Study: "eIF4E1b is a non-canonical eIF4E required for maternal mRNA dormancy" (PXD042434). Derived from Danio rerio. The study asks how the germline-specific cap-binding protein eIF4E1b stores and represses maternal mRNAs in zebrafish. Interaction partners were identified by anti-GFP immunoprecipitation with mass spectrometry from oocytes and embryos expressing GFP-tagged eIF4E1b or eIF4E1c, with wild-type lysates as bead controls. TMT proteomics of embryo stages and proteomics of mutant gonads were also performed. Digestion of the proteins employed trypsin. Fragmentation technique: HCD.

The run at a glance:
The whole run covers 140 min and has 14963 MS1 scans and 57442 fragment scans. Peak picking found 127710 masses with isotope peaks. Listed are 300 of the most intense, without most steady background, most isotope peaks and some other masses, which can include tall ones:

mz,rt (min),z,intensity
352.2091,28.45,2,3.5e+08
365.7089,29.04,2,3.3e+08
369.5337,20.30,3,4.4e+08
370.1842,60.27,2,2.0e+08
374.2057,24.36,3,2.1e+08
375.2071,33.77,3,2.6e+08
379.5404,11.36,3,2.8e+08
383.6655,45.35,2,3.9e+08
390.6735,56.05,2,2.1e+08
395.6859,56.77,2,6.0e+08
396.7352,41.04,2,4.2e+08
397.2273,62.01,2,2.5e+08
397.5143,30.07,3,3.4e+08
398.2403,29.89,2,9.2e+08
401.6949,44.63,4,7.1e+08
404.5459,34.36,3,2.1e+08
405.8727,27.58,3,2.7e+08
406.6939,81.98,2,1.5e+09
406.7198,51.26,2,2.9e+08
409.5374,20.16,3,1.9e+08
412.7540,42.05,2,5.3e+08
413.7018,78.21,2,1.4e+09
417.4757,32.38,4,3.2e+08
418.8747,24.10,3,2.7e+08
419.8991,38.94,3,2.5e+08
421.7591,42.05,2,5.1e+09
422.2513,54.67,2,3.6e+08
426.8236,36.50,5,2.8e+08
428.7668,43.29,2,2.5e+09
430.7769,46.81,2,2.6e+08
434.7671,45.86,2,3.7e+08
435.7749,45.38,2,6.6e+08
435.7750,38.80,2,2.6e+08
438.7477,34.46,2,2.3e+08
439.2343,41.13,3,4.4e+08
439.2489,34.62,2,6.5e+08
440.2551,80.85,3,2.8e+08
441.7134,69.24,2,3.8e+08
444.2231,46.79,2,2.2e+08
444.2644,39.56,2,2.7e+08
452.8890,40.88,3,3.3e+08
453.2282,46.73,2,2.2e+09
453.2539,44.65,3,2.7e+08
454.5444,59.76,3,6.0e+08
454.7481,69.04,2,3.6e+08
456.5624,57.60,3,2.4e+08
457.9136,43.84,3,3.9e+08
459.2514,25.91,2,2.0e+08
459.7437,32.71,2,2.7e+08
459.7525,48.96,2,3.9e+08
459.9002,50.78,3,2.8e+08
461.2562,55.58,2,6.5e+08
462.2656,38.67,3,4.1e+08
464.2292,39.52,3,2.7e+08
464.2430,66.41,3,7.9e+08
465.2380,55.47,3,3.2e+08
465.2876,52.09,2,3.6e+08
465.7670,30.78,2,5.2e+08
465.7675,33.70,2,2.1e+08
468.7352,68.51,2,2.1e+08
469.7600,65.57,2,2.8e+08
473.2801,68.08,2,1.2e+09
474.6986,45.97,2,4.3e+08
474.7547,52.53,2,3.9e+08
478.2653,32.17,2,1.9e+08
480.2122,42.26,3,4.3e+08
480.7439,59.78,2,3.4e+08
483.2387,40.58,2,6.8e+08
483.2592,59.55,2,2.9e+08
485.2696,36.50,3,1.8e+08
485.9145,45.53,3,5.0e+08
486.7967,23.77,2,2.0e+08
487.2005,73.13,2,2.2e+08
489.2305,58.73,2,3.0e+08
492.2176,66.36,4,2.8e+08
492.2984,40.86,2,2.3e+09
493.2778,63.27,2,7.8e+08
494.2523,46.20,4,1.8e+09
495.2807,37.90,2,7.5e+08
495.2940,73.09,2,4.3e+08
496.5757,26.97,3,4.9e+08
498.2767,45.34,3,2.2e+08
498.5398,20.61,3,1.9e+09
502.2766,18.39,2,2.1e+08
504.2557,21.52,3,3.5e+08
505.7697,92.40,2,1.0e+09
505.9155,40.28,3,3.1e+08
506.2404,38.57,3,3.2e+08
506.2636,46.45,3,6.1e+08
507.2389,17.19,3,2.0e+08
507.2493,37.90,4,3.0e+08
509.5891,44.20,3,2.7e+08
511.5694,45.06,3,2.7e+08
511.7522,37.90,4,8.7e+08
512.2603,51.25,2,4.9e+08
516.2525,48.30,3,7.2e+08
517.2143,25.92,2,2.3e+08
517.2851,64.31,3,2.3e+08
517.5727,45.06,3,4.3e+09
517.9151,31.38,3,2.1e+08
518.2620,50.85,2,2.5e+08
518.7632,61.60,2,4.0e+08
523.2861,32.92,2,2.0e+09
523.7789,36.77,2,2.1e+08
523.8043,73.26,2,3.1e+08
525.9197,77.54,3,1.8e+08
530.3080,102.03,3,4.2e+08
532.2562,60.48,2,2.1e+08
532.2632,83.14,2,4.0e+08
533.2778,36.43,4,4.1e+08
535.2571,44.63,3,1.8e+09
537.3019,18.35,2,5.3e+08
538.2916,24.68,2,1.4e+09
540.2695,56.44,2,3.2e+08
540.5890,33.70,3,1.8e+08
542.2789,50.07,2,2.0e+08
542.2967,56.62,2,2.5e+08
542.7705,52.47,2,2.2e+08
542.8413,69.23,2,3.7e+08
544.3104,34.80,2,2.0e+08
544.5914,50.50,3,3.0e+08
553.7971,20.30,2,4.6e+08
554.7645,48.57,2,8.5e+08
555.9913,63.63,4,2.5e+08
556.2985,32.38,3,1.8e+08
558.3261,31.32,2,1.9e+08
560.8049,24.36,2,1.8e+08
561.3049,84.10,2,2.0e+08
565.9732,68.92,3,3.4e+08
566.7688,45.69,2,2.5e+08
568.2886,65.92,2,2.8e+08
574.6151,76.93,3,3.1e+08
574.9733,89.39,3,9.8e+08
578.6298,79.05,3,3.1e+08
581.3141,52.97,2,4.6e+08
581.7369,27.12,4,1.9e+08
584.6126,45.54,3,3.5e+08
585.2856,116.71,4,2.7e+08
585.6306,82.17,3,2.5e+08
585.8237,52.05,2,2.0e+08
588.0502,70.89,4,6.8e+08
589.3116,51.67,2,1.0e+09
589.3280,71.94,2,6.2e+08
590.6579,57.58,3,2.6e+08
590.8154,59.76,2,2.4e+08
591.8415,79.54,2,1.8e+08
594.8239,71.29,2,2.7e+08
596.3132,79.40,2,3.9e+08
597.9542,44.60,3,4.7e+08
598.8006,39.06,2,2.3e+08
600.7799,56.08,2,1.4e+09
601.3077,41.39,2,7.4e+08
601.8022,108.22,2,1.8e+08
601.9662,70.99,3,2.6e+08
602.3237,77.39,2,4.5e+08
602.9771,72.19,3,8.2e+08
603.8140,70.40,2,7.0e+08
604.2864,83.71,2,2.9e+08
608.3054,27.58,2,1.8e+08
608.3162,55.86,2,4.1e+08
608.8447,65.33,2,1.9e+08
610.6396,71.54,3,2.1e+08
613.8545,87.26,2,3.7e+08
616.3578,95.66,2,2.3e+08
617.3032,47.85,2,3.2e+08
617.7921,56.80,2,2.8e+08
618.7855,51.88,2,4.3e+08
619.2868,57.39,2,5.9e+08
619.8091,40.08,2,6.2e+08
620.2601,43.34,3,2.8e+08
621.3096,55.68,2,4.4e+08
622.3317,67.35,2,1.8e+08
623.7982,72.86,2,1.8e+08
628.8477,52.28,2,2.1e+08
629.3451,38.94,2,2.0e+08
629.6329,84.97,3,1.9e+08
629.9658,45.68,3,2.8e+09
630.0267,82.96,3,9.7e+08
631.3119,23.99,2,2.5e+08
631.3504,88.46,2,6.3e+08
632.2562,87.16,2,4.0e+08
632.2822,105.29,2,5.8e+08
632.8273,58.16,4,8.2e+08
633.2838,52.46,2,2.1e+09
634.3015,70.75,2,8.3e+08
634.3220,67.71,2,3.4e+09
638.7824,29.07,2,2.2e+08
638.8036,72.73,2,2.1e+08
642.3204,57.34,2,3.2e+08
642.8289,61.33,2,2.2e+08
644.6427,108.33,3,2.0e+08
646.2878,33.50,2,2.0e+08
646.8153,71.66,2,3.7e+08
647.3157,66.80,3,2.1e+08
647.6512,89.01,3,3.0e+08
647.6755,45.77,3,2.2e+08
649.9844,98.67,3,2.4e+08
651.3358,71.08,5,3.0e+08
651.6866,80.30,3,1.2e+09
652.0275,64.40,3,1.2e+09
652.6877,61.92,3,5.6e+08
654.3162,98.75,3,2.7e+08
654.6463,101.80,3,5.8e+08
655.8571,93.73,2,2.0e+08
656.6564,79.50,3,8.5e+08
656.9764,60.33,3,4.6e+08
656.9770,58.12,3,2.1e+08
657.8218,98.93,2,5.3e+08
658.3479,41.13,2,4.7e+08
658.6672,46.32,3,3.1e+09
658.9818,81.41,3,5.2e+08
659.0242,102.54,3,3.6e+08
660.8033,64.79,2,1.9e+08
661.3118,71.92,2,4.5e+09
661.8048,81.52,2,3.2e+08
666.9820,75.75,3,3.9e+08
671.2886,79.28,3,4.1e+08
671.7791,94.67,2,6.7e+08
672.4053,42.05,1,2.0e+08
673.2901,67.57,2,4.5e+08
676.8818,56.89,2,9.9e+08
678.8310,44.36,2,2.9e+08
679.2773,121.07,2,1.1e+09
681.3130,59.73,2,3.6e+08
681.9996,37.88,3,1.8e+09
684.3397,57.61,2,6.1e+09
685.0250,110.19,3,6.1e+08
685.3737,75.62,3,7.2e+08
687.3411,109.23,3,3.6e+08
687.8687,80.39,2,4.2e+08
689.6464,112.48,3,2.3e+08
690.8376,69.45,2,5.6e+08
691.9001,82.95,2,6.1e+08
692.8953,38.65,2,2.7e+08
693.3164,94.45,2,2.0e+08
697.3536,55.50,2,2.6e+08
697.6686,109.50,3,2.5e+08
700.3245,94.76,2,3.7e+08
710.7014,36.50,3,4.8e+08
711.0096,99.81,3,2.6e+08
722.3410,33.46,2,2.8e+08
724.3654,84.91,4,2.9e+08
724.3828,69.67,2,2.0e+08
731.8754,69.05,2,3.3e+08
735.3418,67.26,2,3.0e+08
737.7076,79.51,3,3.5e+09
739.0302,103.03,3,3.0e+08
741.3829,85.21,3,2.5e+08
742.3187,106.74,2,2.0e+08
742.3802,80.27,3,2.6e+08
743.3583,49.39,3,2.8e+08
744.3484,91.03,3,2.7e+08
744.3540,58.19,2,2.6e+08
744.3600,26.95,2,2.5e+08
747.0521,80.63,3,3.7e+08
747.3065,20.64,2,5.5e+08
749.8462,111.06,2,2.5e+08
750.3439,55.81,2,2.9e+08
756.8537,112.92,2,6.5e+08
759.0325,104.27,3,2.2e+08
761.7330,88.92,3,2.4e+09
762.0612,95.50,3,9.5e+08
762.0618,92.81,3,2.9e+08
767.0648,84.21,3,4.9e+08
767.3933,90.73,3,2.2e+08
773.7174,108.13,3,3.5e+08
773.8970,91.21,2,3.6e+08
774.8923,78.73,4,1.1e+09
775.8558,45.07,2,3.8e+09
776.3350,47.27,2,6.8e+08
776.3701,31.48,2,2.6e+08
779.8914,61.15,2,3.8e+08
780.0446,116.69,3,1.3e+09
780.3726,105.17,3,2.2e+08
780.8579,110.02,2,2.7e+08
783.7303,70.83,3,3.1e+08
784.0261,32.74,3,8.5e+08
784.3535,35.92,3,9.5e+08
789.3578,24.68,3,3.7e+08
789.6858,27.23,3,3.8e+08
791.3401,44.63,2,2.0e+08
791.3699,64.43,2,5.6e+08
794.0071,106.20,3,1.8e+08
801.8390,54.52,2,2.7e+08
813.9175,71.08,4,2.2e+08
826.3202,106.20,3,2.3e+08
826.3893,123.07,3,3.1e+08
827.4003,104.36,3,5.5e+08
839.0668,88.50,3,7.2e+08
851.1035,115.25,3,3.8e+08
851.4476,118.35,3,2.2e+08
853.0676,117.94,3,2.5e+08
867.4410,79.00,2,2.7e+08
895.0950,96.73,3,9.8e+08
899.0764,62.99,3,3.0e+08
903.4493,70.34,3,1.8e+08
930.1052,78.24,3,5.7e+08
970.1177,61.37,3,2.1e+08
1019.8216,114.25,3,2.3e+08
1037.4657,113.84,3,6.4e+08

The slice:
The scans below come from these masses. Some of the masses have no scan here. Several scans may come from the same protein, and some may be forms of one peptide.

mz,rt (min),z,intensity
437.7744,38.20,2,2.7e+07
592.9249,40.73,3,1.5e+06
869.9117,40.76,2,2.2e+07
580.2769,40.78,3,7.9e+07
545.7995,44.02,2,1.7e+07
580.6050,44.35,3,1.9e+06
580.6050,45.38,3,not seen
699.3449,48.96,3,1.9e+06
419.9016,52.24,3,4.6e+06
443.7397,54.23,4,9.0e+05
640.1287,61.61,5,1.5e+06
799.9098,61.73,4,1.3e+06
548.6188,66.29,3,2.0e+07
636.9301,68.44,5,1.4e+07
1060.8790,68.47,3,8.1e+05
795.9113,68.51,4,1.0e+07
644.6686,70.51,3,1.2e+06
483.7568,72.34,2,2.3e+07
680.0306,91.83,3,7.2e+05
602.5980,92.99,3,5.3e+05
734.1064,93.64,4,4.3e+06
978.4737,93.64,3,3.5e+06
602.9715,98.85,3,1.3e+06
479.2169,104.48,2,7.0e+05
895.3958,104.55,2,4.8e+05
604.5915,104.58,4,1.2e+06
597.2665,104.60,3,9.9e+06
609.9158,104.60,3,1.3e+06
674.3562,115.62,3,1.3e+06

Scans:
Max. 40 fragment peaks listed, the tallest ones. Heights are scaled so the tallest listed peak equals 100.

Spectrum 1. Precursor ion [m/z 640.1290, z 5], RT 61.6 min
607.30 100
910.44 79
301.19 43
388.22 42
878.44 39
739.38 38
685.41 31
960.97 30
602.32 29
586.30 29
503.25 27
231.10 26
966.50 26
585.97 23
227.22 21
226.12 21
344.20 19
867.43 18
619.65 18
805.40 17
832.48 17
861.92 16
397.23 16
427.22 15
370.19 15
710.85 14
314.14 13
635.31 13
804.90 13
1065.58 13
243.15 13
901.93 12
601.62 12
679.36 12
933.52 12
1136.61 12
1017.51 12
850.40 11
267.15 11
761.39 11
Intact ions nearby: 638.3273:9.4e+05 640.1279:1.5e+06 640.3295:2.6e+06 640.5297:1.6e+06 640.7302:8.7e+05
Labelled peaks:
231.10	int(TE)
243.15	int(NK)
301.19	y3
344.20	int(PVF)
370.19	y7 2+
388.22	y4
503.25	y5
602.32	y6
607.30	y17 3+
685.41	b6
710.85	y13 2+
739.38	y7
761.39	y14 2+
804.90	y15 2+
805.40	y15 2+ isotope
832.48	b7
850.40	y8-NH3
861.92	y16 2+
867.43	y8
878.44	y17-CH4SO 2+
901.93	y17-NH3 2+
910.44	y17 2+
933.52	b8
960.97	y18 2+
966.50	y9
1017.51	y19 2+
1065.58	y10
1136.61	y11
Likeliest peptide: VNKPVFFTETLTPNSTHM[Oxidation]AVVQHVDSPGK - firm, 99%

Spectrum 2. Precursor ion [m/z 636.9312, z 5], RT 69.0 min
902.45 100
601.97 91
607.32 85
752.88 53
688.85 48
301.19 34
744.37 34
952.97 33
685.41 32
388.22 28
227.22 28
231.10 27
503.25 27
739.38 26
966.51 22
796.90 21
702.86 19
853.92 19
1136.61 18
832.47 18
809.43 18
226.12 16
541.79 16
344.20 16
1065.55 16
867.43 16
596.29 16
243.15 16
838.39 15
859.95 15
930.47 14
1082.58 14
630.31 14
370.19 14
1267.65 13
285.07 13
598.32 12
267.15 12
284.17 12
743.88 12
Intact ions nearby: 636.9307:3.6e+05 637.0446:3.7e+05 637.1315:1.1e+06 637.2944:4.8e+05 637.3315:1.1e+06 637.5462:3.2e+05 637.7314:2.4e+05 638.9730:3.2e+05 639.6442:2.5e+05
Against scan 1, this peptide measures about 15.99 Da lighter. Recurring here: scan 1's y3, y4, y5, y7, y7 2+, y8, y9 and y11. Shifted by that mass, divided by the ion's charge: that scan's y13 2+ to 702.86, y15 2+ to 796.90, y16 2+ to 853.92, y17 2+ to 902.45, y17 3+ to 601.97.
Labelled peaks:
231.10	int(TE)
243.15	int(NK)
301.19	y3
344.20	int(PVF)
370.19	y7 2+
388.22	y4
503.25	y5
601.97	y17 3+
685.41	b6
702.86	y13 2+
739.38	y7
744.37	y14-H2O 2+
796.90	y15 2+
832.47	b7
853.92	y16 2+
867.43	y8
902.45	y17 2+
952.97	y18 2+
966.51	y9
1136.61	y11
1267.65	y12
Likeliest peptide: VNKPVFFTETLTPNSTHMAVVQHVDSPGK - firm, 99%

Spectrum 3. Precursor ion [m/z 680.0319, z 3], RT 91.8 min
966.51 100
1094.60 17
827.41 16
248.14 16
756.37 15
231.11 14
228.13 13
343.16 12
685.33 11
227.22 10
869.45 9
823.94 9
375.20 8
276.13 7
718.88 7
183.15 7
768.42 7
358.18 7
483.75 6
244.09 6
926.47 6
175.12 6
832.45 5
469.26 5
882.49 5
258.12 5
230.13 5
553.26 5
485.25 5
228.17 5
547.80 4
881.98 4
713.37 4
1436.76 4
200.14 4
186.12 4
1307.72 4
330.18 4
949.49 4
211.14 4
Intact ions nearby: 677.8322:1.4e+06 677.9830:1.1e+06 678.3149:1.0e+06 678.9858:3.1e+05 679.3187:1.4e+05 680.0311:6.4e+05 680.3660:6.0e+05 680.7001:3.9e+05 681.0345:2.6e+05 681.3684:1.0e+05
Labelled peaks:
175.12	y1
183.15	int(PL-CO)
200.14	int(VQ-CO)
211.14	int(PL)
228.13	int(VQ)
228.17	int(VK)
244.09	int(EN)
248.14	a2
258.12	b2-H2O
276.13	b2
343.16	int(VEN)
358.18	b3-NH3
375.20	b3
469.26	y3
483.75	y8 2+
485.25	b4-H2O
547.80	y9 2+
685.33	y5
713.37	b6-H2O
718.88	y12 2+
756.37	y6
768.42	y13 2+
823.94	y14-NH3 2+
827.41	b7-H2O
832.45	y14 2+
869.45	y7
881.98	y15 2+
882.49	y15 2+ isotope
926.47	b8-H2O
949.49	y8-NH3
966.51	y8
1094.60	y9
1307.72	y11
1436.76	y12
Likeliest peptide: QFVQVENVKPLASEFFR - firm, 99%

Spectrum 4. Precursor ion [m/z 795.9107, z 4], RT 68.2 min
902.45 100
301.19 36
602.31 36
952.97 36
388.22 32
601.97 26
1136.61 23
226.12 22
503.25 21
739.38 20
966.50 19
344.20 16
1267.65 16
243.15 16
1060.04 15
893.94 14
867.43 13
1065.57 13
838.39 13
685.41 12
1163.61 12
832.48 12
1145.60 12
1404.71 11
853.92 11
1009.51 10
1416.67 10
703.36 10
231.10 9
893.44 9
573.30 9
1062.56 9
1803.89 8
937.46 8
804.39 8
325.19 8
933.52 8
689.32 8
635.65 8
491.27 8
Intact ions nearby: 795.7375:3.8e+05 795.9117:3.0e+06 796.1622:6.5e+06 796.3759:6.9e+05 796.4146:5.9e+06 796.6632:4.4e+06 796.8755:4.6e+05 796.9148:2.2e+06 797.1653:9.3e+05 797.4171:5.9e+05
The same neutral mass as scan 2, in a different charge state. The peaks in common include that scan's y8, y9, y11, y12, y16 2+, y17 2+, y17 3+ and y18 2+.
Labelled peaks:
231.10	int(TE)
243.15	int(NK)
301.19	y3
325.19	b3-NH3
344.20	int(PVF)
388.22	y4
491.27	int(PVFF)
503.25	y5
573.30	b10-H2O 2+
601.97	y17 3+
602.31	y17 3+ isotope
635.65	y18 3+
685.41	b6
739.38	y7
832.48	b7
853.92	y16 2+
867.43	y8
893.44	y17-H2O 2+
893.94	y17-NH3 2+
902.45	y17 2+
933.52	b8
952.97	y18 2+
966.50	y9
1009.51	y19 2+
1060.04	y20 2+
1062.56	b9
1065.57	y10
1136.61	y11
1145.60	b10-H2O
1163.61	b10
1267.65	y12
1404.71	y13
1803.89	y17
Likeliest peptide: VNKPVFFTETLTPNSTHMAVVQHVDSPGK - firm, 99%

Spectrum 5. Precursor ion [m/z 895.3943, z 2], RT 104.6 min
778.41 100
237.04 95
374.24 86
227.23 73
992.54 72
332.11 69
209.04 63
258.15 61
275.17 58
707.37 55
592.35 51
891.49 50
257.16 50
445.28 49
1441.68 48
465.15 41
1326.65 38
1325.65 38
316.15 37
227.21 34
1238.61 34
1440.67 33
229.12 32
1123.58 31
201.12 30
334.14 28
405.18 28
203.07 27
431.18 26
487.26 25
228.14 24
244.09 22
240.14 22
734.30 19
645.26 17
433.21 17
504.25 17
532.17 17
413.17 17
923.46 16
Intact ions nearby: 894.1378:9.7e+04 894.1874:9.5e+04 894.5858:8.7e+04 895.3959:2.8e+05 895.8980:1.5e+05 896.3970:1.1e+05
Labelled peaks:
201.12	int(SL)
203.07	int(DS)
209.04	a2
228.14	int(VQ)
229.12	int(LD)
237.04	b2
257.16	y2-H2O
258.15	y2-NH3
275.17	y2
316.15	int(SLD)
332.11	b3-H2O
334.14	int(ADF)
374.24	y3
405.18	int(ADFA)
431.18	int(LDSD)
433.21	int(DFAV)
445.28	y4
465.15	b4
592.35	y5
707.37	y6
778.41	y7
891.49	y8
992.54	y9
1123.58	y10
1238.61	y11
1325.65	y12
1326.65	y12 isotope
1440.67	y13
1441.68	y13 isotope
Likeliest peptide: C[+45.9877]SLDSDMTLADFAVQK - good, 90%

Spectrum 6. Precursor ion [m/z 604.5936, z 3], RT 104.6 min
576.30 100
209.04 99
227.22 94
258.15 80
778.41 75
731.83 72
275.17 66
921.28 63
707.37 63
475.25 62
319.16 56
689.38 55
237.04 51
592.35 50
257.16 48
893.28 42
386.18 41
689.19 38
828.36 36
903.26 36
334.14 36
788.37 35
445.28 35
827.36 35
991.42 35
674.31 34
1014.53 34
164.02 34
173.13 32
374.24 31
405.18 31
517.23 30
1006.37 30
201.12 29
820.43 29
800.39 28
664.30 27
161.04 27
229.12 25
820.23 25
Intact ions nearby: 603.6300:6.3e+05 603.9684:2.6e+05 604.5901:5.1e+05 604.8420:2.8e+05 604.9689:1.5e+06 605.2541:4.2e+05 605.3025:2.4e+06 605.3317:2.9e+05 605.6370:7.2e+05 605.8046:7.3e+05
Labelled peaks: -
Likeliest peptide: unknown

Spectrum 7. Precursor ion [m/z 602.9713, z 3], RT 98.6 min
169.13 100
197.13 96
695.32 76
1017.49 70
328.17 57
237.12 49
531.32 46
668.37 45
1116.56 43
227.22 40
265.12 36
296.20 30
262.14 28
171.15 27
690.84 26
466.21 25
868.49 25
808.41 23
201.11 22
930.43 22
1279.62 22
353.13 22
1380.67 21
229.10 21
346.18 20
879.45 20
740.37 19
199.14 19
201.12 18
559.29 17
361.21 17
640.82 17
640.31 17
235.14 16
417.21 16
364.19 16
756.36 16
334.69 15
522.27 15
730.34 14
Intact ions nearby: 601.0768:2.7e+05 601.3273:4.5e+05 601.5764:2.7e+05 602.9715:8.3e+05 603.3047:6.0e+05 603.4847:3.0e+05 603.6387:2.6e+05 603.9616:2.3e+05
Labelled peaks:
201.11	a2
229.10	b2
262.14	y2
296.20	int(PVV)
328.17	b3
334.69	y6 2+
346.18	int(VTY-H2O)
361.21	y3
364.19	int(VTY)
531.32	y5
559.29	y15 3+
640.31	y11 2+
640.82	y11 2+ isotope
668.37	y6
690.84	y12 2+
740.37	y13 2+
868.49	y8
1017.49	y9
1116.56	y10
1279.62	y11
1380.67	y12
Likeliest peptide: MPVVTYVC[+45.9877]SLHGIVDK - good, 90%

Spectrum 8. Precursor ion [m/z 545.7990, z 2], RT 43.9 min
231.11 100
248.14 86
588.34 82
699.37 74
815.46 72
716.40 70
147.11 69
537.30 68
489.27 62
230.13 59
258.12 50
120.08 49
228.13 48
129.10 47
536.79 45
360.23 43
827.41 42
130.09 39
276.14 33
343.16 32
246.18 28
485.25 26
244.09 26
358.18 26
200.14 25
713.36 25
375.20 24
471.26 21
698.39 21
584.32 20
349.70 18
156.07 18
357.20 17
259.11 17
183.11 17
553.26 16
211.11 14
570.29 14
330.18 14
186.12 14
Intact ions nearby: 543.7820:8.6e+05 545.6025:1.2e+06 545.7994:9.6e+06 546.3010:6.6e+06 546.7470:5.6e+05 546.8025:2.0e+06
Relative to scan 3, this peptide measures about 947.49 Da lighter. Shared peaks include scan 3's b2 and b3. Moved by the same mass: that scan's y9 to 147.11 (y1 here), y11 to 360.23 (y3 here), y12 to 489.27 (y4 here).
Labelled peaks:
120.08	immonium F
129.10	y1-H2O
130.09	y1-NH3
147.11	y1
200.14	int(VQ-CO)
228.13	int(VQ)
244.09	int(EN)
246.18	y2
248.14	a2
258.12	b2-H2O
259.11	b2-NH3
276.14	b2
343.16	int(VEN)
349.70	y6-H2O 2+
357.20	b3-H2O
358.18	b3-NH3
360.23	y3
375.20	b3
471.26	y4-H2O
485.25	b4-H2O
489.27	y4
536.79	prec-H2O 2+
584.32	b5-H2O
588.34	y5
698.39	y6-H2O
699.37	y6-NH3
713.36	b6-H2O
716.40	y6
815.46	y7
827.41	b7-H2O
Likeliest peptide: QFVQVENVK - firm, 99%

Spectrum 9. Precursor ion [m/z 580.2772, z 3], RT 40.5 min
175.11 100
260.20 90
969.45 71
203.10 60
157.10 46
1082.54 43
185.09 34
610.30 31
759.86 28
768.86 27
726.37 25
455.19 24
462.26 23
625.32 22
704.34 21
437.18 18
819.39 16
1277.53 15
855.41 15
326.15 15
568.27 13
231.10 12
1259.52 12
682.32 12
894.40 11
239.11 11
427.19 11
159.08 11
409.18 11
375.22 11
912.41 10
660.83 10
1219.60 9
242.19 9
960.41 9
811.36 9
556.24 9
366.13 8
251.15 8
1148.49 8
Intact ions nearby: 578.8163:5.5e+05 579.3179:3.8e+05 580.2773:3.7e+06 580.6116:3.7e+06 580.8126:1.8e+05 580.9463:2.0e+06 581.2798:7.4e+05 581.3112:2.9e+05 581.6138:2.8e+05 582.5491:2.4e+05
Labelled peaks:
175.11	a2
185.09	b2-H2O
203.10	b2
231.10	int(TE)
239.11	int(TH)
242.19	y2-H2O
251.15	int(HI)
260.20	y2
326.15	int(STH)
366.13	int(YSD)
375.22	y3
455.19	int(ESTH)
462.26	y4
610.30	y10 2+
625.32	y5
660.83	y11 2+
704.34	y12 2+
726.37	y6
759.86	y13-H2O 2+
768.86	y13 2+
819.39	y14 2+
855.41	y7
969.45	y8
1082.54	y9
1219.60	y10
Likeliest peptide: TTESTHINETYSDLK - firm, 99%

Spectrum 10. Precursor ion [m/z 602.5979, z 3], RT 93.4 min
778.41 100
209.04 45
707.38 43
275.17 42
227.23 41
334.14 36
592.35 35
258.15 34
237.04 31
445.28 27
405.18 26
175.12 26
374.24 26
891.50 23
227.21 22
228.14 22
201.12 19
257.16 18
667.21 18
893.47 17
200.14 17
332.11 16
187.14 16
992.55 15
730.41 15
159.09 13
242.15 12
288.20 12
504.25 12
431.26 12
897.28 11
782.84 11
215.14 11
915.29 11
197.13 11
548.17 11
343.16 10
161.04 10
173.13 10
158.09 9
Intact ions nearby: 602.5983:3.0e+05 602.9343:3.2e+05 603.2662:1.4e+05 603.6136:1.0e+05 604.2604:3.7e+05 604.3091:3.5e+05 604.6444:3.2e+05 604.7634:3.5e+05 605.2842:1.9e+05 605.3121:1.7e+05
Relative to scan 5, this peptide measures about 16.00 Da heavier. Shared peaks include that scan's y2, y3, y4, y5, y6, y7, y8 and y9.
Labelled peaks:
173.13	int(SL-CO)
187.14	int(TL-CO)
197.13	int(TL-H2O)
200.14	int(VQ-CO)
201.12	int(SL)
209.04	a2
215.14	int(TL)
228.14	int(VQ)
237.04	b2
257.16	y2-H2O
258.15	y2-NH3
275.17	y2
332.11	b3-H2O
334.14	int(ADF)
374.24	y3
405.18	int(ADFA)
445.28	y4
592.35	y5
667.21	b6
707.38	y6
778.41	y7
891.50	y8
897.28	b8-H2O
915.29	b8
992.55	y9
Likeliest peptide: C[+45.9877]SLDSDM[+15.9949]TLADFAVQK - good, 90%

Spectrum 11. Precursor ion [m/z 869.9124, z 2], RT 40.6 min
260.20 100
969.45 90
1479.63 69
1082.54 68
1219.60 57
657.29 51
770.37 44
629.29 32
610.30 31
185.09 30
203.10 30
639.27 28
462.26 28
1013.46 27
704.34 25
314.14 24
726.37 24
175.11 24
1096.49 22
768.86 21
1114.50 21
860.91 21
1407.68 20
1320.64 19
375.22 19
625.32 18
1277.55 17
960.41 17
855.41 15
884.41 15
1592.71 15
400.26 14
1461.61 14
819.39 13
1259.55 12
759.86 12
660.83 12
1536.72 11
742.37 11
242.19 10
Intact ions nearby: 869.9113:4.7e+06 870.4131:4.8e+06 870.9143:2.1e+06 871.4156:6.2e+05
The same neutral mass as scan 9, at another charge and at about the same time. Shared peaks include that scan's y8, y9, y10, y10 2+, y11 2+, y12 2+, y13 2+ and y14 2+.
Labelled peaks:
175.11	a2
185.09	b2-H2O
203.10	b2
242.19	y2-H2O
260.20	y2
314.14	b3-H2O
375.22	y3
462.26	y4
610.30	y10 2+
625.32	y5
629.29	a6
657.29	b6
660.83	y11 2+
704.34	y12 2+
726.37	y6
742.37	a7
759.86	y13-H2O 2+
768.86	y13 2+
770.37	b7
819.39	y14 2+
855.41	y7
860.91	prec-H2O 2+
884.41	b8
969.45	y8
1013.46	b9
1082.54	y9
1096.49	b10-H2O
1114.50	b10
1219.60	y10
1259.55	b11-H2O
1320.64	y11
1407.68	y12
1461.61	b13-H2O
1479.63	b13
1536.72	y13
1592.71	b14
Likeliest peptide: TTESTHINETYSDLK - firm, 99%

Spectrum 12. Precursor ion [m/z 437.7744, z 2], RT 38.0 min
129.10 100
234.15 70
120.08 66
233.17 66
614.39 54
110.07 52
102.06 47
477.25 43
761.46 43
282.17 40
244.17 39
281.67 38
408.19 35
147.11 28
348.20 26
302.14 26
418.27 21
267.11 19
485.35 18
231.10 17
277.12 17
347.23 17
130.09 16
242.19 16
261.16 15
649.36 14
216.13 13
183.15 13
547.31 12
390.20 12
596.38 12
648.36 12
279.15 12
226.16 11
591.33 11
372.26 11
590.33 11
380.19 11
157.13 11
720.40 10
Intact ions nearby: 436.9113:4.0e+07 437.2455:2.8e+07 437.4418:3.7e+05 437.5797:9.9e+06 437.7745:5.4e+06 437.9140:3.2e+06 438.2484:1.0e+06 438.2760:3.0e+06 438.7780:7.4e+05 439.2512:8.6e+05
Labelled peaks:
102.06	immonium E
120.08	immonium F
129.10	y1-H2O
130.09	y1-NH3
147.11	y1
226.16	y2-H2O
233.17	a2
244.17	y2
261.16	b2
372.26	y3
390.20	b3
485.35	y4
596.38	y5-H2O
614.39	y5
761.46	y6
Likeliest peptide: LFELKPK - good, 95%

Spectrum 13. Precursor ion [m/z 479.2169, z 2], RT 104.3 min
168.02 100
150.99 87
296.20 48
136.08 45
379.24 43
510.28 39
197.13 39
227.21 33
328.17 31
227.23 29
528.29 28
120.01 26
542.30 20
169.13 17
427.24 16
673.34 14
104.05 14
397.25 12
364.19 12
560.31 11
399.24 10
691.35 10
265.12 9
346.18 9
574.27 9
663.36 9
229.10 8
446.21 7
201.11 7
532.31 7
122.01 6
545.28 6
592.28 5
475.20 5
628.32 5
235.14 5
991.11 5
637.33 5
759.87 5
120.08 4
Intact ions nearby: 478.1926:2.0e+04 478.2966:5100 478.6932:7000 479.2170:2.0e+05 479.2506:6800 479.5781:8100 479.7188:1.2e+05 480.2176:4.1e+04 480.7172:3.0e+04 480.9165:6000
Compared with scan 7, the neutral mass is about 849.47 Da lighter. Shared peaks include scan 7's b2 and b3. Shifted by that mass: that scan's y9 to 168.02 (y1 here).
Labelled peaks:
104.05	immonium M
136.08	immonium Y
168.02	y1
201.11	a2
229.10	b2
296.20	int(PVV)
328.17	b3
346.18	int(VTY-H2O)
364.19	int(VTY)
397.25	int(PVVT)
399.24	a4
427.24	b4
510.28	b5-H2O
528.29	b5
560.31	int(PVVTY)
663.36	a6
673.34	b6-H2O
691.35	b6
Likeliest peptide: MPVVTYVC[+45.9877] - good, 90%

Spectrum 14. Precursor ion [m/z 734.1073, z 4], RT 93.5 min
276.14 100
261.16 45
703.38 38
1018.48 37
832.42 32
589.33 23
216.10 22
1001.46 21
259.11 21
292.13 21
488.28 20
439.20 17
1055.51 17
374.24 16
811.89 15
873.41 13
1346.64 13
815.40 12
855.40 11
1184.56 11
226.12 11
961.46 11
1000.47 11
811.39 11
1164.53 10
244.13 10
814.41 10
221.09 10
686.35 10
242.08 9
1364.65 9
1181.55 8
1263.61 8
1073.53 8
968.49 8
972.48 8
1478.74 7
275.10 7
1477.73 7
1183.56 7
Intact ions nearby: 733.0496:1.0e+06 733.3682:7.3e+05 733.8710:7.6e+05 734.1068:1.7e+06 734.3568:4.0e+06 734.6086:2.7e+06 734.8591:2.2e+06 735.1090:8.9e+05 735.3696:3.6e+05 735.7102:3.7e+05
Labelled peaks:
216.10	int(QS)
221.09	int(YG)
244.13	y2-NH3
259.11	b2-NH3
261.16	y2
276.14	b2
292.13	int(QY)
374.24	y3
439.20	b3
488.28	y4
589.33	y5
686.35	y6-NH3
703.38	y6
811.39	b14-H2O 2+
811.89	b14-H2O 2+ isotope
814.41	y7-H2O
815.40	y7-NH3
832.42	y7
961.46	y8
1000.47	y9-H2O
1001.46	y9-NH3
1018.48	y9
1181.55	y10
1477.73	y13-NH3
1478.74	y13-NH3 isotope
Likeliest peptide: FQYQSLSEGVHYVTLYGEENTNINK - good, 90%

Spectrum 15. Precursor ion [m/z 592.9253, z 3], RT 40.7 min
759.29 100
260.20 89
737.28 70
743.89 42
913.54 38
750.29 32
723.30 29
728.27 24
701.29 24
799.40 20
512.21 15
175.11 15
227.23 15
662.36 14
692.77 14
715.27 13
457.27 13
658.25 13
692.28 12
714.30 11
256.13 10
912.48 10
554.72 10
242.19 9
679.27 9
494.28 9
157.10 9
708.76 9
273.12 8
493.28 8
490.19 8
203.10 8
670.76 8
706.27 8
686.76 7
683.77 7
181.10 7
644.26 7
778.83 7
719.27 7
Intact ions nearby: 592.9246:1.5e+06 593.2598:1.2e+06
Labelled peaks: -
Likeliest peptide: no peptide assigned

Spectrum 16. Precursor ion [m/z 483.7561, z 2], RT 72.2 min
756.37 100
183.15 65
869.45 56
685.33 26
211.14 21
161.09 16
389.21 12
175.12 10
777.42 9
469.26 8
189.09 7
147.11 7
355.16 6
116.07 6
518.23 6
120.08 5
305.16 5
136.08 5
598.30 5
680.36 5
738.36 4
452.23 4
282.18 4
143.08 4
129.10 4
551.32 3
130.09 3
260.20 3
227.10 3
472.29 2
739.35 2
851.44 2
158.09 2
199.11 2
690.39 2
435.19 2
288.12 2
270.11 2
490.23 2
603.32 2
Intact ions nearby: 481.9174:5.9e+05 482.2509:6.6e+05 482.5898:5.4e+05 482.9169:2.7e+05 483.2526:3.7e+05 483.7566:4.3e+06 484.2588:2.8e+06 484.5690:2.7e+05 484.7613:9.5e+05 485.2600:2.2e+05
Against scan 3, the neutral mass is about 1071.58 Da lighter. Shared peaks include scan 3's y1, y3, y5, y6 and y7.
Labelled peaks:
120.08	immonium F
158.09	y1-NH3
175.12	y1
183.15	a2
211.14	b2
270.11	int(ASE-H2O)
282.18	b3
288.12	int(ASE)
305.16	y2-NH3
435.19	int(ASEF)
452.23	y3-NH3
469.26	y3
598.30	y4
685.33	y5
738.36	y6-H2O
739.35	y6-NH3
756.37	y6
851.44	y7-H2O
869.45	y7
Likeliest peptide: PLASEFFR - firm, 99%

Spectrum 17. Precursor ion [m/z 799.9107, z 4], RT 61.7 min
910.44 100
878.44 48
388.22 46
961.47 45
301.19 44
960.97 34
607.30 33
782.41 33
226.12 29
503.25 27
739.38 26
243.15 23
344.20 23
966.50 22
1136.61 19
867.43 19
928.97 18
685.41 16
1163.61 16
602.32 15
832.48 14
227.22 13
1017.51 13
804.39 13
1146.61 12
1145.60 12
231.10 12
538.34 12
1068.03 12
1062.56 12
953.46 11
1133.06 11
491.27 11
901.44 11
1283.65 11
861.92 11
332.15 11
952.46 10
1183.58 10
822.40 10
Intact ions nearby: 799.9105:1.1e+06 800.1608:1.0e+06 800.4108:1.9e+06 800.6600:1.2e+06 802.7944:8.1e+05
The same neutral mass as scan 1, in a different charge state and at about the same time. Recurring here: scan 1's y8, y9, y11, y16 2+, y17 2+, y17 3+, y18 2+ and y19 2+.
Labelled peaks:
231.10	int(TE)
243.15	int(NK)
301.19	y3
332.15	int(TET)
344.20	int(PVF)
388.22	y4
491.27	int(PVFF)
503.25	y5
538.34	b5
602.32	y6
607.30	y17 3+
685.41	b6
739.38	y7
832.48	b7
861.92	y16 2+
867.43	y8
878.44	y17-CH4SO 2+
901.44	y17-H2O 2+
910.44	y17 2+
928.97	y18-CH4SO 2+
960.97	y18 2+
961.47	y18 2+ isotope
966.50	y9
1017.51	y19 2+
1062.56	b9
1068.03	y20 2+
1136.61	y11
1145.60	b10-H2O
1146.61	b10-H2O isotope
1163.61	b10
1283.65	y12
Likeliest peptide: VNKPVFFTETLTPNSTHM[Oxidation]AVVQHVDSPGK - firm, 99%

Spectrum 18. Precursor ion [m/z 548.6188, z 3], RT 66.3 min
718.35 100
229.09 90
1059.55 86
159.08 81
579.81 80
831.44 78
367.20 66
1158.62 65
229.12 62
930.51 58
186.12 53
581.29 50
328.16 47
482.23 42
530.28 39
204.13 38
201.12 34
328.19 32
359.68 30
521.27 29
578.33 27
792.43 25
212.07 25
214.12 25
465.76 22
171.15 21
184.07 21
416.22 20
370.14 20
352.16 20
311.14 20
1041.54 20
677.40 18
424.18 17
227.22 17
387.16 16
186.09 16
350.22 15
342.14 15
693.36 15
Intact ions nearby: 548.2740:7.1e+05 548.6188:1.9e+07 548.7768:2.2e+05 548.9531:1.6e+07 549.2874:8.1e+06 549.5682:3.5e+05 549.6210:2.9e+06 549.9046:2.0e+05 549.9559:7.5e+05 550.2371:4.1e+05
Labelled peaks:
159.08	b2
186.09	int(AN)
186.12	y2-H2O
201.12	int(VE-CO)
204.13	y2
214.12	int(NV)
229.09	int(NN)
229.12	int(VE)
328.16	int(NNV)
328.19	int(VVE)
350.22	int(VLH)
352.16	int(HVD)
359.68	y6 2+
367.20	y3
370.14	b4-NH3
387.16	b4
416.22	y7 2+
465.76	y8 2+
482.23	y4
521.27	y9-H2O 2+
530.28	y9 2+
579.81	y10 2+
581.29	y5
718.35	y6
831.44	y7
930.51	y8
1041.54	y9-H2O
1059.55	y9
1158.62	y10
Likeliest peptide: SANNVVEVLHVDYGK - firm, 99%

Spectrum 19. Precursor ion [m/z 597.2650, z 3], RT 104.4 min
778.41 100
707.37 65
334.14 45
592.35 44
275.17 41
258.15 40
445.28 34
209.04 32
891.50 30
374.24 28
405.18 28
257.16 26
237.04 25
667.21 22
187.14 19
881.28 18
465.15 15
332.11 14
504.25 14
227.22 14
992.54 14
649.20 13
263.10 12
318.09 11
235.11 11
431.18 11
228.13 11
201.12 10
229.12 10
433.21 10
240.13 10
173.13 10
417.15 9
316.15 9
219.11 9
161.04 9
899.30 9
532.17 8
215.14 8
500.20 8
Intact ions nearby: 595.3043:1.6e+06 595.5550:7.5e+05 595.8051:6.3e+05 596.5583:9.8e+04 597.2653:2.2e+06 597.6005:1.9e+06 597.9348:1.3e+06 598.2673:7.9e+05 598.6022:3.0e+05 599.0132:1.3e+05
The same neutral mass as scan 5, in a different charge state and at about the same time. Shared peaks include scan 5's y2, y3, y4, y5, y6, y7, y8 and y9.
Labelled peaks:
173.13	int(SL-CO)
187.14	int(TL-CO)
201.12	int(SL)
209.04	a2
215.14	int(TL)
219.11	int(FA)
228.13	int(VQ)
229.12	int(LD)
235.11	int(DF-CO)
237.04	b2
257.16	y2-H2O
258.15	y2-NH3
263.10	int(DF)
275.17	y2
316.15	int(SLD)
318.09	int(DSD)
332.11	b3-H2O
334.14	int(ADF)
374.24	y3
405.18	int(ADFA)
431.18	int(LDSD)
433.21	int(DFAV)
445.28	y4
465.15	b4
592.35	y5
649.20	b6-H2O
667.21	b6
707.37	y6
778.41	y7
881.28	b8-H2O
891.50	y8
899.30	b8
992.54	y9
Likeliest peptide: C[+45.9877]SLDSDMTLADFAVQK - good, 90%

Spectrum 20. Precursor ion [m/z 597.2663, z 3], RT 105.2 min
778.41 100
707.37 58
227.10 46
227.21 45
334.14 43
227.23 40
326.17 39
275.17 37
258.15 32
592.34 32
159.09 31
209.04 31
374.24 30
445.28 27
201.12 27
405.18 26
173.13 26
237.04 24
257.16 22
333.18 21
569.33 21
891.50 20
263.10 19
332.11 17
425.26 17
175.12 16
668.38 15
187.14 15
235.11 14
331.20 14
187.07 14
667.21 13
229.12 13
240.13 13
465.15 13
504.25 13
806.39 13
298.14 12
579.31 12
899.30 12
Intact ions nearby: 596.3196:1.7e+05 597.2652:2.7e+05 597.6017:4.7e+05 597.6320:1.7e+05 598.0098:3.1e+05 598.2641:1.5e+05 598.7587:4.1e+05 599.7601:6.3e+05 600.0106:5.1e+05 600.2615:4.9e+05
Same neutral mass as scan 5, at another charge. The peaks in common include that scan's b4, y2, y3, y4, y5, y6, y7 and y8.
Labelled peaks:
173.13	int(SL-CO)
187.07	int(AD)
201.12	int(SL)
209.04	a2
229.12	int(LD)
235.11	int(DF-CO)
237.04	b2
257.16	y2-H2O
258.15	y2-NH3
263.10	int(DF)
275.17	y2
332.11	b3-H2O
334.14	int(ADF)
374.24	y3
405.18	int(ADFA)
445.28	y4
465.15	b4
592.34	y5
667.21	b6
707.37	y6
778.41	y7
891.50	y8
899.30	b8
Likeliest peptide: C[+45.9877]SLDSDMTLADFAVQK - good, 90%

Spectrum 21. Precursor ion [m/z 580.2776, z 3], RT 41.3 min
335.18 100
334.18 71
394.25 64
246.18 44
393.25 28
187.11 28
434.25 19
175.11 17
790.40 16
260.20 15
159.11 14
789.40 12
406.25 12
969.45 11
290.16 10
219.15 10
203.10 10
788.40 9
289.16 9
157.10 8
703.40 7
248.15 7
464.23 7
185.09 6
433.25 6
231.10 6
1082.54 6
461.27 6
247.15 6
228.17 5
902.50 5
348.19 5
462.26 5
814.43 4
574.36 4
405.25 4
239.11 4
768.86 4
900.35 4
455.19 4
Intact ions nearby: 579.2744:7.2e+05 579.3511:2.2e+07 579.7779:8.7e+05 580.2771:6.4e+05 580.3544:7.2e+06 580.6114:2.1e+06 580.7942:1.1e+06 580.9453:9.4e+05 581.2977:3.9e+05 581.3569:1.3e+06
The same neutral mass as scan 11, in a different charge state. Recurring here: that scan's b2, y2, y4, y8, y9 and y13 2+.
Labelled peaks:
175.11	a2
185.09	b2-H2O
203.10	b2
260.20	y2
462.26	y4
768.86	y13 2+
969.45	y8
1082.54	y9
Likeliest peptide: TTESTHINETYSDLK - good, 90%
Probable co-eluting peptide: EEAQEILNSK, 2+, precursor 580.79. Ions: y3 348.19, y4 461.27, y5 574.36, y6 703.40, y8 902.50

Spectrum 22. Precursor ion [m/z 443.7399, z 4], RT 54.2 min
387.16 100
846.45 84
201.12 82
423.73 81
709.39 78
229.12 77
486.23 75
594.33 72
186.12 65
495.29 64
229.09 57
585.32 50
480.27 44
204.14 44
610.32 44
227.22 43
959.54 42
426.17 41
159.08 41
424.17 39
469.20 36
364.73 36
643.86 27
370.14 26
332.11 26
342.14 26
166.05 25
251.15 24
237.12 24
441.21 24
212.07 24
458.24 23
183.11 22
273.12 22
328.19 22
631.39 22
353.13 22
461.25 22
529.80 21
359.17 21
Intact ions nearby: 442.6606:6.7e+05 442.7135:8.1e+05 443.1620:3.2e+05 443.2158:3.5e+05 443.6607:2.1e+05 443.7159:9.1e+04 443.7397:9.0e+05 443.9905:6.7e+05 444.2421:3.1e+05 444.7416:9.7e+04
Compared with scan 18, this peptide measures about 128.10 Da heavier. Shared peaks include scan 18's b2 and b4. Moved by the same mass, divided by the ion's charge: that scan's y3 to 495.29 (y4 here), y4 to 610.32 (y5 here), y5 to 709.39 (y6 here), y6 to 846.45 (y7 here), y6 2+ to 423.73 (y7 2+ here).
Labelled peaks:
159.08	b2
186.12	int(GK)
201.12	int(VE-CO)
229.09	int(NN)
229.12	int(VE)
251.15	int(LH)
273.12	b3
328.19	int(VVE)
359.17	a4
370.14	b4-NH3
387.16	b4
423.73	y7 2+
458.24	a5
469.20	b5-NH3
480.27	y8 2+
486.23	b5
495.29	y4
529.80	y9 2+
585.32	y10-H2O 2+
594.33	y10 2+
610.32	y5
643.86	y11 2+
709.39	y6
846.45	y7
959.54	y8
Likeliest peptide: SANNVVEVLHVDYGKK - firm, 98%

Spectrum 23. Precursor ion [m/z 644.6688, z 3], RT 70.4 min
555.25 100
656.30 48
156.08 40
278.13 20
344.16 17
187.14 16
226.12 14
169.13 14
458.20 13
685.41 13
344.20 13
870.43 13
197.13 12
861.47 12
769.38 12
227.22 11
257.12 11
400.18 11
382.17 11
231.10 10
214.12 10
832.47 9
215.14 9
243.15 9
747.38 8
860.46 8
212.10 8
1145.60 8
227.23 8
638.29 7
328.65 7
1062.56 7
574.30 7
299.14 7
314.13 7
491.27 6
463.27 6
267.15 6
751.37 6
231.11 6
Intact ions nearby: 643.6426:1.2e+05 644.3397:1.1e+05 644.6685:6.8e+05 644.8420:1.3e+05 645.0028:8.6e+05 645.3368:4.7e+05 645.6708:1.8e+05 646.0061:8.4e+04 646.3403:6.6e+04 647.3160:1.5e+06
Against scan 4, the neutral mass is about 1248.63 Da lighter. The peaks in common include scan 4's b6, b7 and b9. Shifted by that mass, divided by the ion's charge: scan 4's y13 to 156.08 (y1 here), y17 to 555.25 (y5 here), y17 2+ to 278.13 (y5 2+ here), y18 2+ to 328.65 (y6 2+ here).
Labelled peaks:
156.08	y1
169.13	int(PV-CO)
187.14	int(TL-CO)
197.13	int(PV)
212.10	int(PN)
214.12	b2
215.14	int(TL)
231.10	int(TE)
243.15	int(NK)
257.12	y2
278.13	y5 2+
299.14	int(PNS)
328.65	y6 2+
344.16	y3
344.20	int(PVF)
400.18	int(TPNS)
458.20	y4
491.27	int(PVFF)
555.25	y5
638.29	y6-H2O
656.30	y6
685.41	b6
751.37	y7-H2O
769.38	y7
832.47	b7
870.43	y8
1062.56	b9
1145.60	b10-H2O
Likeliest peptide: VNKPVFFTETLTPNSTH - firm, 99%

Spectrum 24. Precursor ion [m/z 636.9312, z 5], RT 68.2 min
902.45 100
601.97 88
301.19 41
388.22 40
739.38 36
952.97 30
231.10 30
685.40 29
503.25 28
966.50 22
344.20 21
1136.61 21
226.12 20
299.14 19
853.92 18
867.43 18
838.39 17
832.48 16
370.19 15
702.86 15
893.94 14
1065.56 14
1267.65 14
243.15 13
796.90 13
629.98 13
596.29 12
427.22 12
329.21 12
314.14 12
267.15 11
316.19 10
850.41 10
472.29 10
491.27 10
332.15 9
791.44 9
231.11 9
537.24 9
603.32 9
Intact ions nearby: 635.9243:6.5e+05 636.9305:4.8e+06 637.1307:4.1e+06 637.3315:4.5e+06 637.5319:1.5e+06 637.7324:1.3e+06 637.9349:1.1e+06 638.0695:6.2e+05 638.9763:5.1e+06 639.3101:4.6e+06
The same precursor as scan 2. Shared peaks include scan 2's y11, y12, y13 2+, y15 2+, y16 2+, y17 2+, y17 3+ and y18 2+.
Labelled peaks:
231.10	int(TE)
243.15	int(NK)
301.19	y3
314.14	int(TET-H2O)
316.19	int(TLT)
332.15	int(TET)
344.20	int(PVF)
370.19	y7 2+
388.22	y4
472.29	int(KPVF)
491.27	int(PVFF)
503.25	y5
537.24	int(PNSTH)
601.97	y17 3+
685.40	b6
702.86	y13 2+
739.38	y7
796.90	y15 2+
832.48	b7
850.41	y8-NH3
853.92	y16 2+
867.43	y8
893.94	y17-NH3 2+
902.45	y17 2+
952.97	y18 2+
966.50	y9
1136.61	y11
1267.65	y12
Likeliest peptide: VNKPVFFTETLTPNSTHMAVVQHVDSPGK - firm, 99%

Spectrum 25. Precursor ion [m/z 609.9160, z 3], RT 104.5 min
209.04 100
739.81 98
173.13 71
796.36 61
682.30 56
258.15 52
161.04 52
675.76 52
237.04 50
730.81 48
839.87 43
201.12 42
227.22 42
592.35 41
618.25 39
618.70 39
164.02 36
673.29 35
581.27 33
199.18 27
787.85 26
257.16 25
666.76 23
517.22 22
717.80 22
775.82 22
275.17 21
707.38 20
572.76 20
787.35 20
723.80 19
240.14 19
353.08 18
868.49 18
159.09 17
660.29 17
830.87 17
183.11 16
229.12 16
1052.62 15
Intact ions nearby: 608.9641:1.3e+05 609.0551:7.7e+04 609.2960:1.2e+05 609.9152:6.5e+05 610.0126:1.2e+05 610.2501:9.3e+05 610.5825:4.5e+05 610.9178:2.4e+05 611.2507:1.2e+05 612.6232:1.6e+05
Labelled peaks:
173.13	int(SL-CO)
183.11	int(SL-H2O)
201.12	int(SL)
209.04	a2
229.12	int(LD)
237.04	b2
257.16	y2-H2O
258.15	y2-NH3
275.17	y2
572.76	y10-NH3 2+
581.27	y10 2+
592.35	y5
673.29	y12-H2O 2+
682.30	y12 2+
730.81	y13-H2O 2+
739.81	y13 2+
787.35	y14-H2O 2+
787.85	y14-NH3 2+
796.36	y14 2+
830.87	y15-H2O 2+
839.87	y15 2+
Likeliest peptide: C[Methylthio]SLDSDMTLADFAVQK and a calcium ion in place of two protons (+37.947 Da), position not fixed by the fragments - tentative, 40%; or anything else - tentative, 60%

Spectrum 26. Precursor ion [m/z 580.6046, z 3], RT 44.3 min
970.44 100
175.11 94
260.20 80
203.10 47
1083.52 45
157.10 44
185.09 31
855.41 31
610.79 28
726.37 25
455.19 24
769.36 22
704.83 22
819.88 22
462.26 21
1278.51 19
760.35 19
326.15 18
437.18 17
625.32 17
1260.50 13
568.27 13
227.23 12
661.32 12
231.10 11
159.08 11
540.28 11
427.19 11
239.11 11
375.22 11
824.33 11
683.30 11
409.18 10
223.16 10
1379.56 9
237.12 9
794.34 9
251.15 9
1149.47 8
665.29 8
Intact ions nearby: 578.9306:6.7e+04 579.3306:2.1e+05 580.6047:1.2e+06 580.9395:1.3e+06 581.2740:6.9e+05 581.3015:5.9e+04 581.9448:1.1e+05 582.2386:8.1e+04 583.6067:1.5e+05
Relative to scan 21, the neutral mass is about 0.98 Da heavier. Recurring here: that scan's b2, y2 and y4. Moved by the same mass, divided by the ion's charge: that scan's y8 to 970.44, y9 to 1083.52, y13 2+ to 769.36.
Labelled peaks:
175.11	a2
185.09	b2-H2O
203.10	b2
223.16	int(HI-CO)
231.10	int(TE)
239.11	int(TH)
251.15	int(HI)
260.20	y2
326.15	int(STH)
375.22	y3
455.19	int(ESTH)
462.26	y4
610.79	y10 2+
625.32	y5
661.32	y11 2+
683.30	b12 2+
704.83	y12 2+
726.37	y6
760.35	y13-H2O 2+
769.36	y13 2+
819.88	y14 2+
855.41	y7
970.44	y8
1083.52	y9
Likeliest peptide: TTESTHIN[Deamidated]ETYSDLK - firm, 99%

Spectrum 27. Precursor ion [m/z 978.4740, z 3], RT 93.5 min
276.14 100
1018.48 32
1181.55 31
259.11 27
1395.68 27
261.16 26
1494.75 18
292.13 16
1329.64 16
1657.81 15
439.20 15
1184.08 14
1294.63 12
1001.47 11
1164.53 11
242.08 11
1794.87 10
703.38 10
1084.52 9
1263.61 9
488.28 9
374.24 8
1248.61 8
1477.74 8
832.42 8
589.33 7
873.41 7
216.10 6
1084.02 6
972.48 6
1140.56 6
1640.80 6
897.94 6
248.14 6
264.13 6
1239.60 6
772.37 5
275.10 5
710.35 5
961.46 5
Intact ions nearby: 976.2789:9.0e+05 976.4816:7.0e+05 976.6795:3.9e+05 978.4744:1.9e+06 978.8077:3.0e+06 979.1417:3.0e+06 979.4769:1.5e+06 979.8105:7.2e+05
Same neutral mass as scan 14, at another charge and at about the same time. The peaks in common include scan 14's y3, y4, y5, y6, y7, y8, y9 and y10.
Labelled peaks:
216.10	int(QS)
248.14	a2
259.11	b2-NH3
261.16	y2
264.13	int(QY-CO)
276.14	b2
292.13	int(QY)
374.24	y3
439.20	b3
488.28	y4
589.33	y5
703.38	y6
832.42	y7
897.94	y15 2+
961.46	y8
1018.48	y9
1084.02	y19 2+
1084.52	y19 2+ isotope
1140.56	y20 2+
1164.53	y10-NH3
1181.55	y10
1184.08	y21 2+
1239.60	y22-NH3 2+
1294.63	y11
1329.64	y23 2+
1395.68	y12
1494.75	y13
1640.80	y14-NH3
1657.81	y14
1794.87	y15
Likeliest peptide: FQYQSLSEGVHYVTLYGEENTNINK - firm, 99%

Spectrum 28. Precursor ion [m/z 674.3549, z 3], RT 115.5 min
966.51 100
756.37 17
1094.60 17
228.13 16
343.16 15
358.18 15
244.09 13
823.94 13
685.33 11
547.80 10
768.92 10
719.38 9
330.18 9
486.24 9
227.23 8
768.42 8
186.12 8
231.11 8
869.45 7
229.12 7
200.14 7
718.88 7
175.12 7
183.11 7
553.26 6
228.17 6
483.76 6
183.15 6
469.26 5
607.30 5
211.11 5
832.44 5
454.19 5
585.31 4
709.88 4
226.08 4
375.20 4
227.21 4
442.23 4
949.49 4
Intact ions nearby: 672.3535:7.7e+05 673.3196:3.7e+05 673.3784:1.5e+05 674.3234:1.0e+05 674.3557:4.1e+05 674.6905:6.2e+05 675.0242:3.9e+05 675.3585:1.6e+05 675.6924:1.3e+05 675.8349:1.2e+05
Compared with scan 3, this peptide measures about 17.03 Da lighter. Shared peaks include that scan's y7, y8, y8 2+, y9, y9 2+, y12 2+, y13 2+ and y14 2+. Moved by the same mass: scan 3's b3 to 358.18.
Labelled peaks:
175.12	y1
200.14	int(VQ-CO)
211.11	int(VE-H2O)
226.08	int(EN-H2O)
228.13	int(VQ)
228.17	int(VK)
229.12	int(VE)
231.11	a2
244.09	int(EN)
330.18	a3
343.16	int(VEN)
358.18	b3
375.20	int(FVQ)
442.23	int(VENV)
469.26	y3
483.76	y8 2+
486.24	b4
547.80	y9 2+
585.31	b5
685.33	y5
709.88	y12-H2O 2+
718.88	y12 2+
719.38	y12 2+ isotope
756.37	y6
768.42	y13 2+
768.92	y13 2+ isotope
823.94	y14-NH3 2+
832.44	y14 2+
869.45	y7
966.51	y8
1094.60	y9
Likeliest peptide: [Gln->pyro-Glu]-QFVQVENVKPLASEFFR - firm, 99%

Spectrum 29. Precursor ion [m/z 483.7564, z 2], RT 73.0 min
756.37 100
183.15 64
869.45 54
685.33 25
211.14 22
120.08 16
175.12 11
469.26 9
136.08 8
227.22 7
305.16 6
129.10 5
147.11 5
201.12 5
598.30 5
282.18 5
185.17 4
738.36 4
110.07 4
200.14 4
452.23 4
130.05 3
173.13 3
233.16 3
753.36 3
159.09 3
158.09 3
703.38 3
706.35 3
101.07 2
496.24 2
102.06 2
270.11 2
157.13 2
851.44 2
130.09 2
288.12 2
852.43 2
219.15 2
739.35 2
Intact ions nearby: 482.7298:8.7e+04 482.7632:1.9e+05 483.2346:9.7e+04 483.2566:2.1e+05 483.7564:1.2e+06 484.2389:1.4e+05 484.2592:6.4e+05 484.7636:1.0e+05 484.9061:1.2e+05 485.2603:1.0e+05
Same precursor as scan 16. Shared peaks include scan 16's b2, b3, y1, y3, y4, y5, y6 and y7.
Labelled peaks:
102.06	immonium E
120.08	immonium F
158.09	y1-NH3
175.12	y1
183.15	a2
211.14	b2
270.11	int(ASE-H2O)
282.18	b3
288.12	int(ASE)
305.16	y2-NH3
452.23	y3-NH3
469.26	y3
598.30	y4
685.33	y5
738.36	y6-H2O
739.35	y6-NH3
756.37	y6
851.44	y7-H2O
852.43	y7-NH3
869.45	y7
Likeliest peptide: PLASEFFR - firm, 99%

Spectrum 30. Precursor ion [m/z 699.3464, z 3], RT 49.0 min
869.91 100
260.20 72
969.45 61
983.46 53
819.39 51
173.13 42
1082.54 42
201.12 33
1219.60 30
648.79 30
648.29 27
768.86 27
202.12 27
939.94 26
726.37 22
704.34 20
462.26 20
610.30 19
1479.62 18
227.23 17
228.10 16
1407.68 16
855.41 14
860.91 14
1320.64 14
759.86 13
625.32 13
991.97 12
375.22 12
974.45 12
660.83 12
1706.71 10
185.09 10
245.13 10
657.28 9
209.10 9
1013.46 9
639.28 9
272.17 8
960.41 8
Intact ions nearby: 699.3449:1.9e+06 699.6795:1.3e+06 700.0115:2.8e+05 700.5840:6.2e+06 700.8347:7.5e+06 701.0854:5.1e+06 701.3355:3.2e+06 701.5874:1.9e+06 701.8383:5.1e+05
Labelled peaks:
173.13	a2
201.12	b2
260.20	y2
375.22	y3
462.26	y4
610.30	y10 2+
625.32	y5
660.83	y11 2+
704.34	y12 2+
726.37	y6
759.86	y13-H2O 2+
768.86	y13 2+
819.39	y14 2+
855.41	y7
860.91	b15 2+
869.91	y15 2+
969.45	y8
1082.54	y9
1219.60	y10
1320.64	y11
1407.68	y12
Likeliest peptide: ISRTTESTHINETYSDLK picked at isotope +1 - good, 90%

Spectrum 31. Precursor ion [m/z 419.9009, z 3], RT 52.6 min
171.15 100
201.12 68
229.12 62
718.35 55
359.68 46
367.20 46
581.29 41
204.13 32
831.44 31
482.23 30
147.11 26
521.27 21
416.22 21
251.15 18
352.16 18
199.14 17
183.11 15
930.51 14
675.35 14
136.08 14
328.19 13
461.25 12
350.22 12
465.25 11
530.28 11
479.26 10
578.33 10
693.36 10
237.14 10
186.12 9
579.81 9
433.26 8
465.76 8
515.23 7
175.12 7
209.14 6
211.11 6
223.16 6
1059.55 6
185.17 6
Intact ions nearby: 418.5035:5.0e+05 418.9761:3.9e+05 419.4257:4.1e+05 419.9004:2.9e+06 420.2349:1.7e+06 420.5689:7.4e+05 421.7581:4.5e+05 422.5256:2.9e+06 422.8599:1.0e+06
Against scan 18, the neutral mass is about 386.15 Da lighter. Shared peaks include scan 18's y6 2+, y7, y7 2+, y8, y8 2+, y9, y9 2+ and y10 2+.
Labelled peaks:
136.08	immonium Y
147.11	y1
171.15	a2
186.12	y2-H2O
199.14	b2
201.12	int(VE-CO)
204.13	y2
209.14	int(HV-CO)
211.11	int(VE-H2O)
223.16	int(LH-CO)
229.12	int(VE)
237.14	int(HV)
251.15	int(LH)
328.19	b3
350.22	int(VLH)
352.16	int(HVD)
359.68	y6 2+
367.20	y3
416.22	y7 2+
465.25	int(LHVD)
465.76	y8 2+
479.26	int(EVLH)
482.23	y4
515.23	int(HVDY)
521.27	y9-H2O 2+
530.28	y9 2+
579.81	y10 2+
581.29	y5
718.35	y6
831.44	y7
930.51	y8
1059.55	y9
Likeliest peptide: VVEVLHVDYGK - firm, 99%

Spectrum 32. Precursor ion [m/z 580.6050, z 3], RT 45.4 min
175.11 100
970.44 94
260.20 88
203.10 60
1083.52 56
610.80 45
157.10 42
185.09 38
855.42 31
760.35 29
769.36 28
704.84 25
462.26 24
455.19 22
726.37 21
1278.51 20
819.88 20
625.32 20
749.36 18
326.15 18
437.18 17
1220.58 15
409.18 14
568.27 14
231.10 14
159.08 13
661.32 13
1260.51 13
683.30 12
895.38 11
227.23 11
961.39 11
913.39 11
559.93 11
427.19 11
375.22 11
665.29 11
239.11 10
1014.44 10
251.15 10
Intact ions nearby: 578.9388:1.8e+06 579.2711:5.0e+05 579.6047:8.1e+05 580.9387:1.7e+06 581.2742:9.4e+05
Same precursor as scan 26. The peaks in common include that scan's y7, y8, y9, y10 2+, y11 2+, y12 2+, y13 2+ and y14 2+.
Labelled peaks:
175.11	a2
185.09	b2-H2O
203.10	b2
231.10	int(TE)
239.11	int(TH)
251.15	int(HI)
260.20	y2
326.15	int(STH)
375.22	y3
455.19	int(ESTH)
462.26	y4
610.80	y10 2+
625.32	y5
661.32	y11 2+
683.30	b12 2+
704.84	y12 2+
726.37	y6
760.35	y13-H2O 2+
769.36	y13 2+
819.88	y14 2+
855.42	y7
970.44	y8
1014.44	b9
1083.52	y9
1220.58	y10
Likeliest peptide: TTESTHIN[Deamidated]ETYSDLK - firm, 99%

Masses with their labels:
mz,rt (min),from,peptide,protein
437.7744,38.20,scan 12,LFELKPK,tdrd6
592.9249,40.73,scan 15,unknown,-
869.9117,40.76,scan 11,TTESTHINETYSDLK,tdrd6
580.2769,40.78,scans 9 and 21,TTESTHINETYSDLK,tdrd6
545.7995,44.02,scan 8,QFVQVENVK,tdrd6
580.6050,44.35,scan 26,TTESTHIN[Deamidated]ETYSDLK,tdrd6
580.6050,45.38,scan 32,TTESTHIN[Deamidated]ETYSDLK,tdrd6
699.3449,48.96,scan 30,ISRTTESTHINETYSDLK picked at isotope +1,tdrd6
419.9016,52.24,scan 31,VVEVLHVDYGK,tdrd6
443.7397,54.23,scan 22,SANNVVEVLHVDYGKK,tdrd6
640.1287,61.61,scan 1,VNKPVFFTETLTPNSTHM[Oxidation]AVVQHVDSPGK,tdrd6
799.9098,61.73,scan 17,VNKPVFFTETLTPNSTHM[Oxidation]AVVQHVDSPGK,tdrd6
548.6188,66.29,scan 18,SANNVVEVLHVDYGK,tdrd6
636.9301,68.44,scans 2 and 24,VNKPVFFTETLTPNSTHMAVVQHVDSPGK,tdrd6
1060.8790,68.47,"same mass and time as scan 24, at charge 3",VNKPVFFTETLTPNSTHMAVVQHVDSPGK,tdrd6
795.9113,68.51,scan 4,VNKPVFFTETLTPNSTHMAVVQHVDSPGK,tdrd6
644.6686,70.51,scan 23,VNKPVFFTETLTPNSTH,tdrd6
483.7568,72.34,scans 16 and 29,PLASEFFR,tdrd6
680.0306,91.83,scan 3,QFVQVENVKPLASEFFR,tdrd6
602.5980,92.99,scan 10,C[+45.9877]SLDSDM[+15.9949]TLADFAVQK,tdrd6
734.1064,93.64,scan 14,FQYQSLSEGVHYVTLYGEENTNINK,tdrd6
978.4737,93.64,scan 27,FQYQSLSEGVHYVTLYGEENTNINK,tdrd6
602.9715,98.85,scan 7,MPVVTYVC[+45.9877]SLHGIVDK,tdrd6
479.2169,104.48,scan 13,MPVVTYVC[+45.9877],tdrd6
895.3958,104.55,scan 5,C[+45.9877]SLDSDMTLADFAVQK,tdrd6
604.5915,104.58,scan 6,unknown,-
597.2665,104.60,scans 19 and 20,C[+45.9877]SLDSDMTLADFAVQK,tdrd6
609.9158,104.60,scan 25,C[Methylthio]SLDSDMTLADFAVQK with a calcium ion in place of two protons (+37.947 Da); the site is not settled (only a guess),"tdrd6, if the peptide is right"
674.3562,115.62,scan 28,[Gln->pyro-Glu]-QFVQVENVKPLASEFFR,tdrd6

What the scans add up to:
- Scans 1, 2, 3, 4, 5, 7, 8, 9, 10, 11, 12, 13, 14, 16, 17, 18, 19, 20, 21, 22, 23, 24, 26, 27, 28, 29, 30, 31 and 32: 15 peptides of Tudor domain-containing 6 (tdrd6, F1R237). These scans cover residues 317-365, 390-437 and 446-492 of its 2117 residues. Scan 25 may belong here too.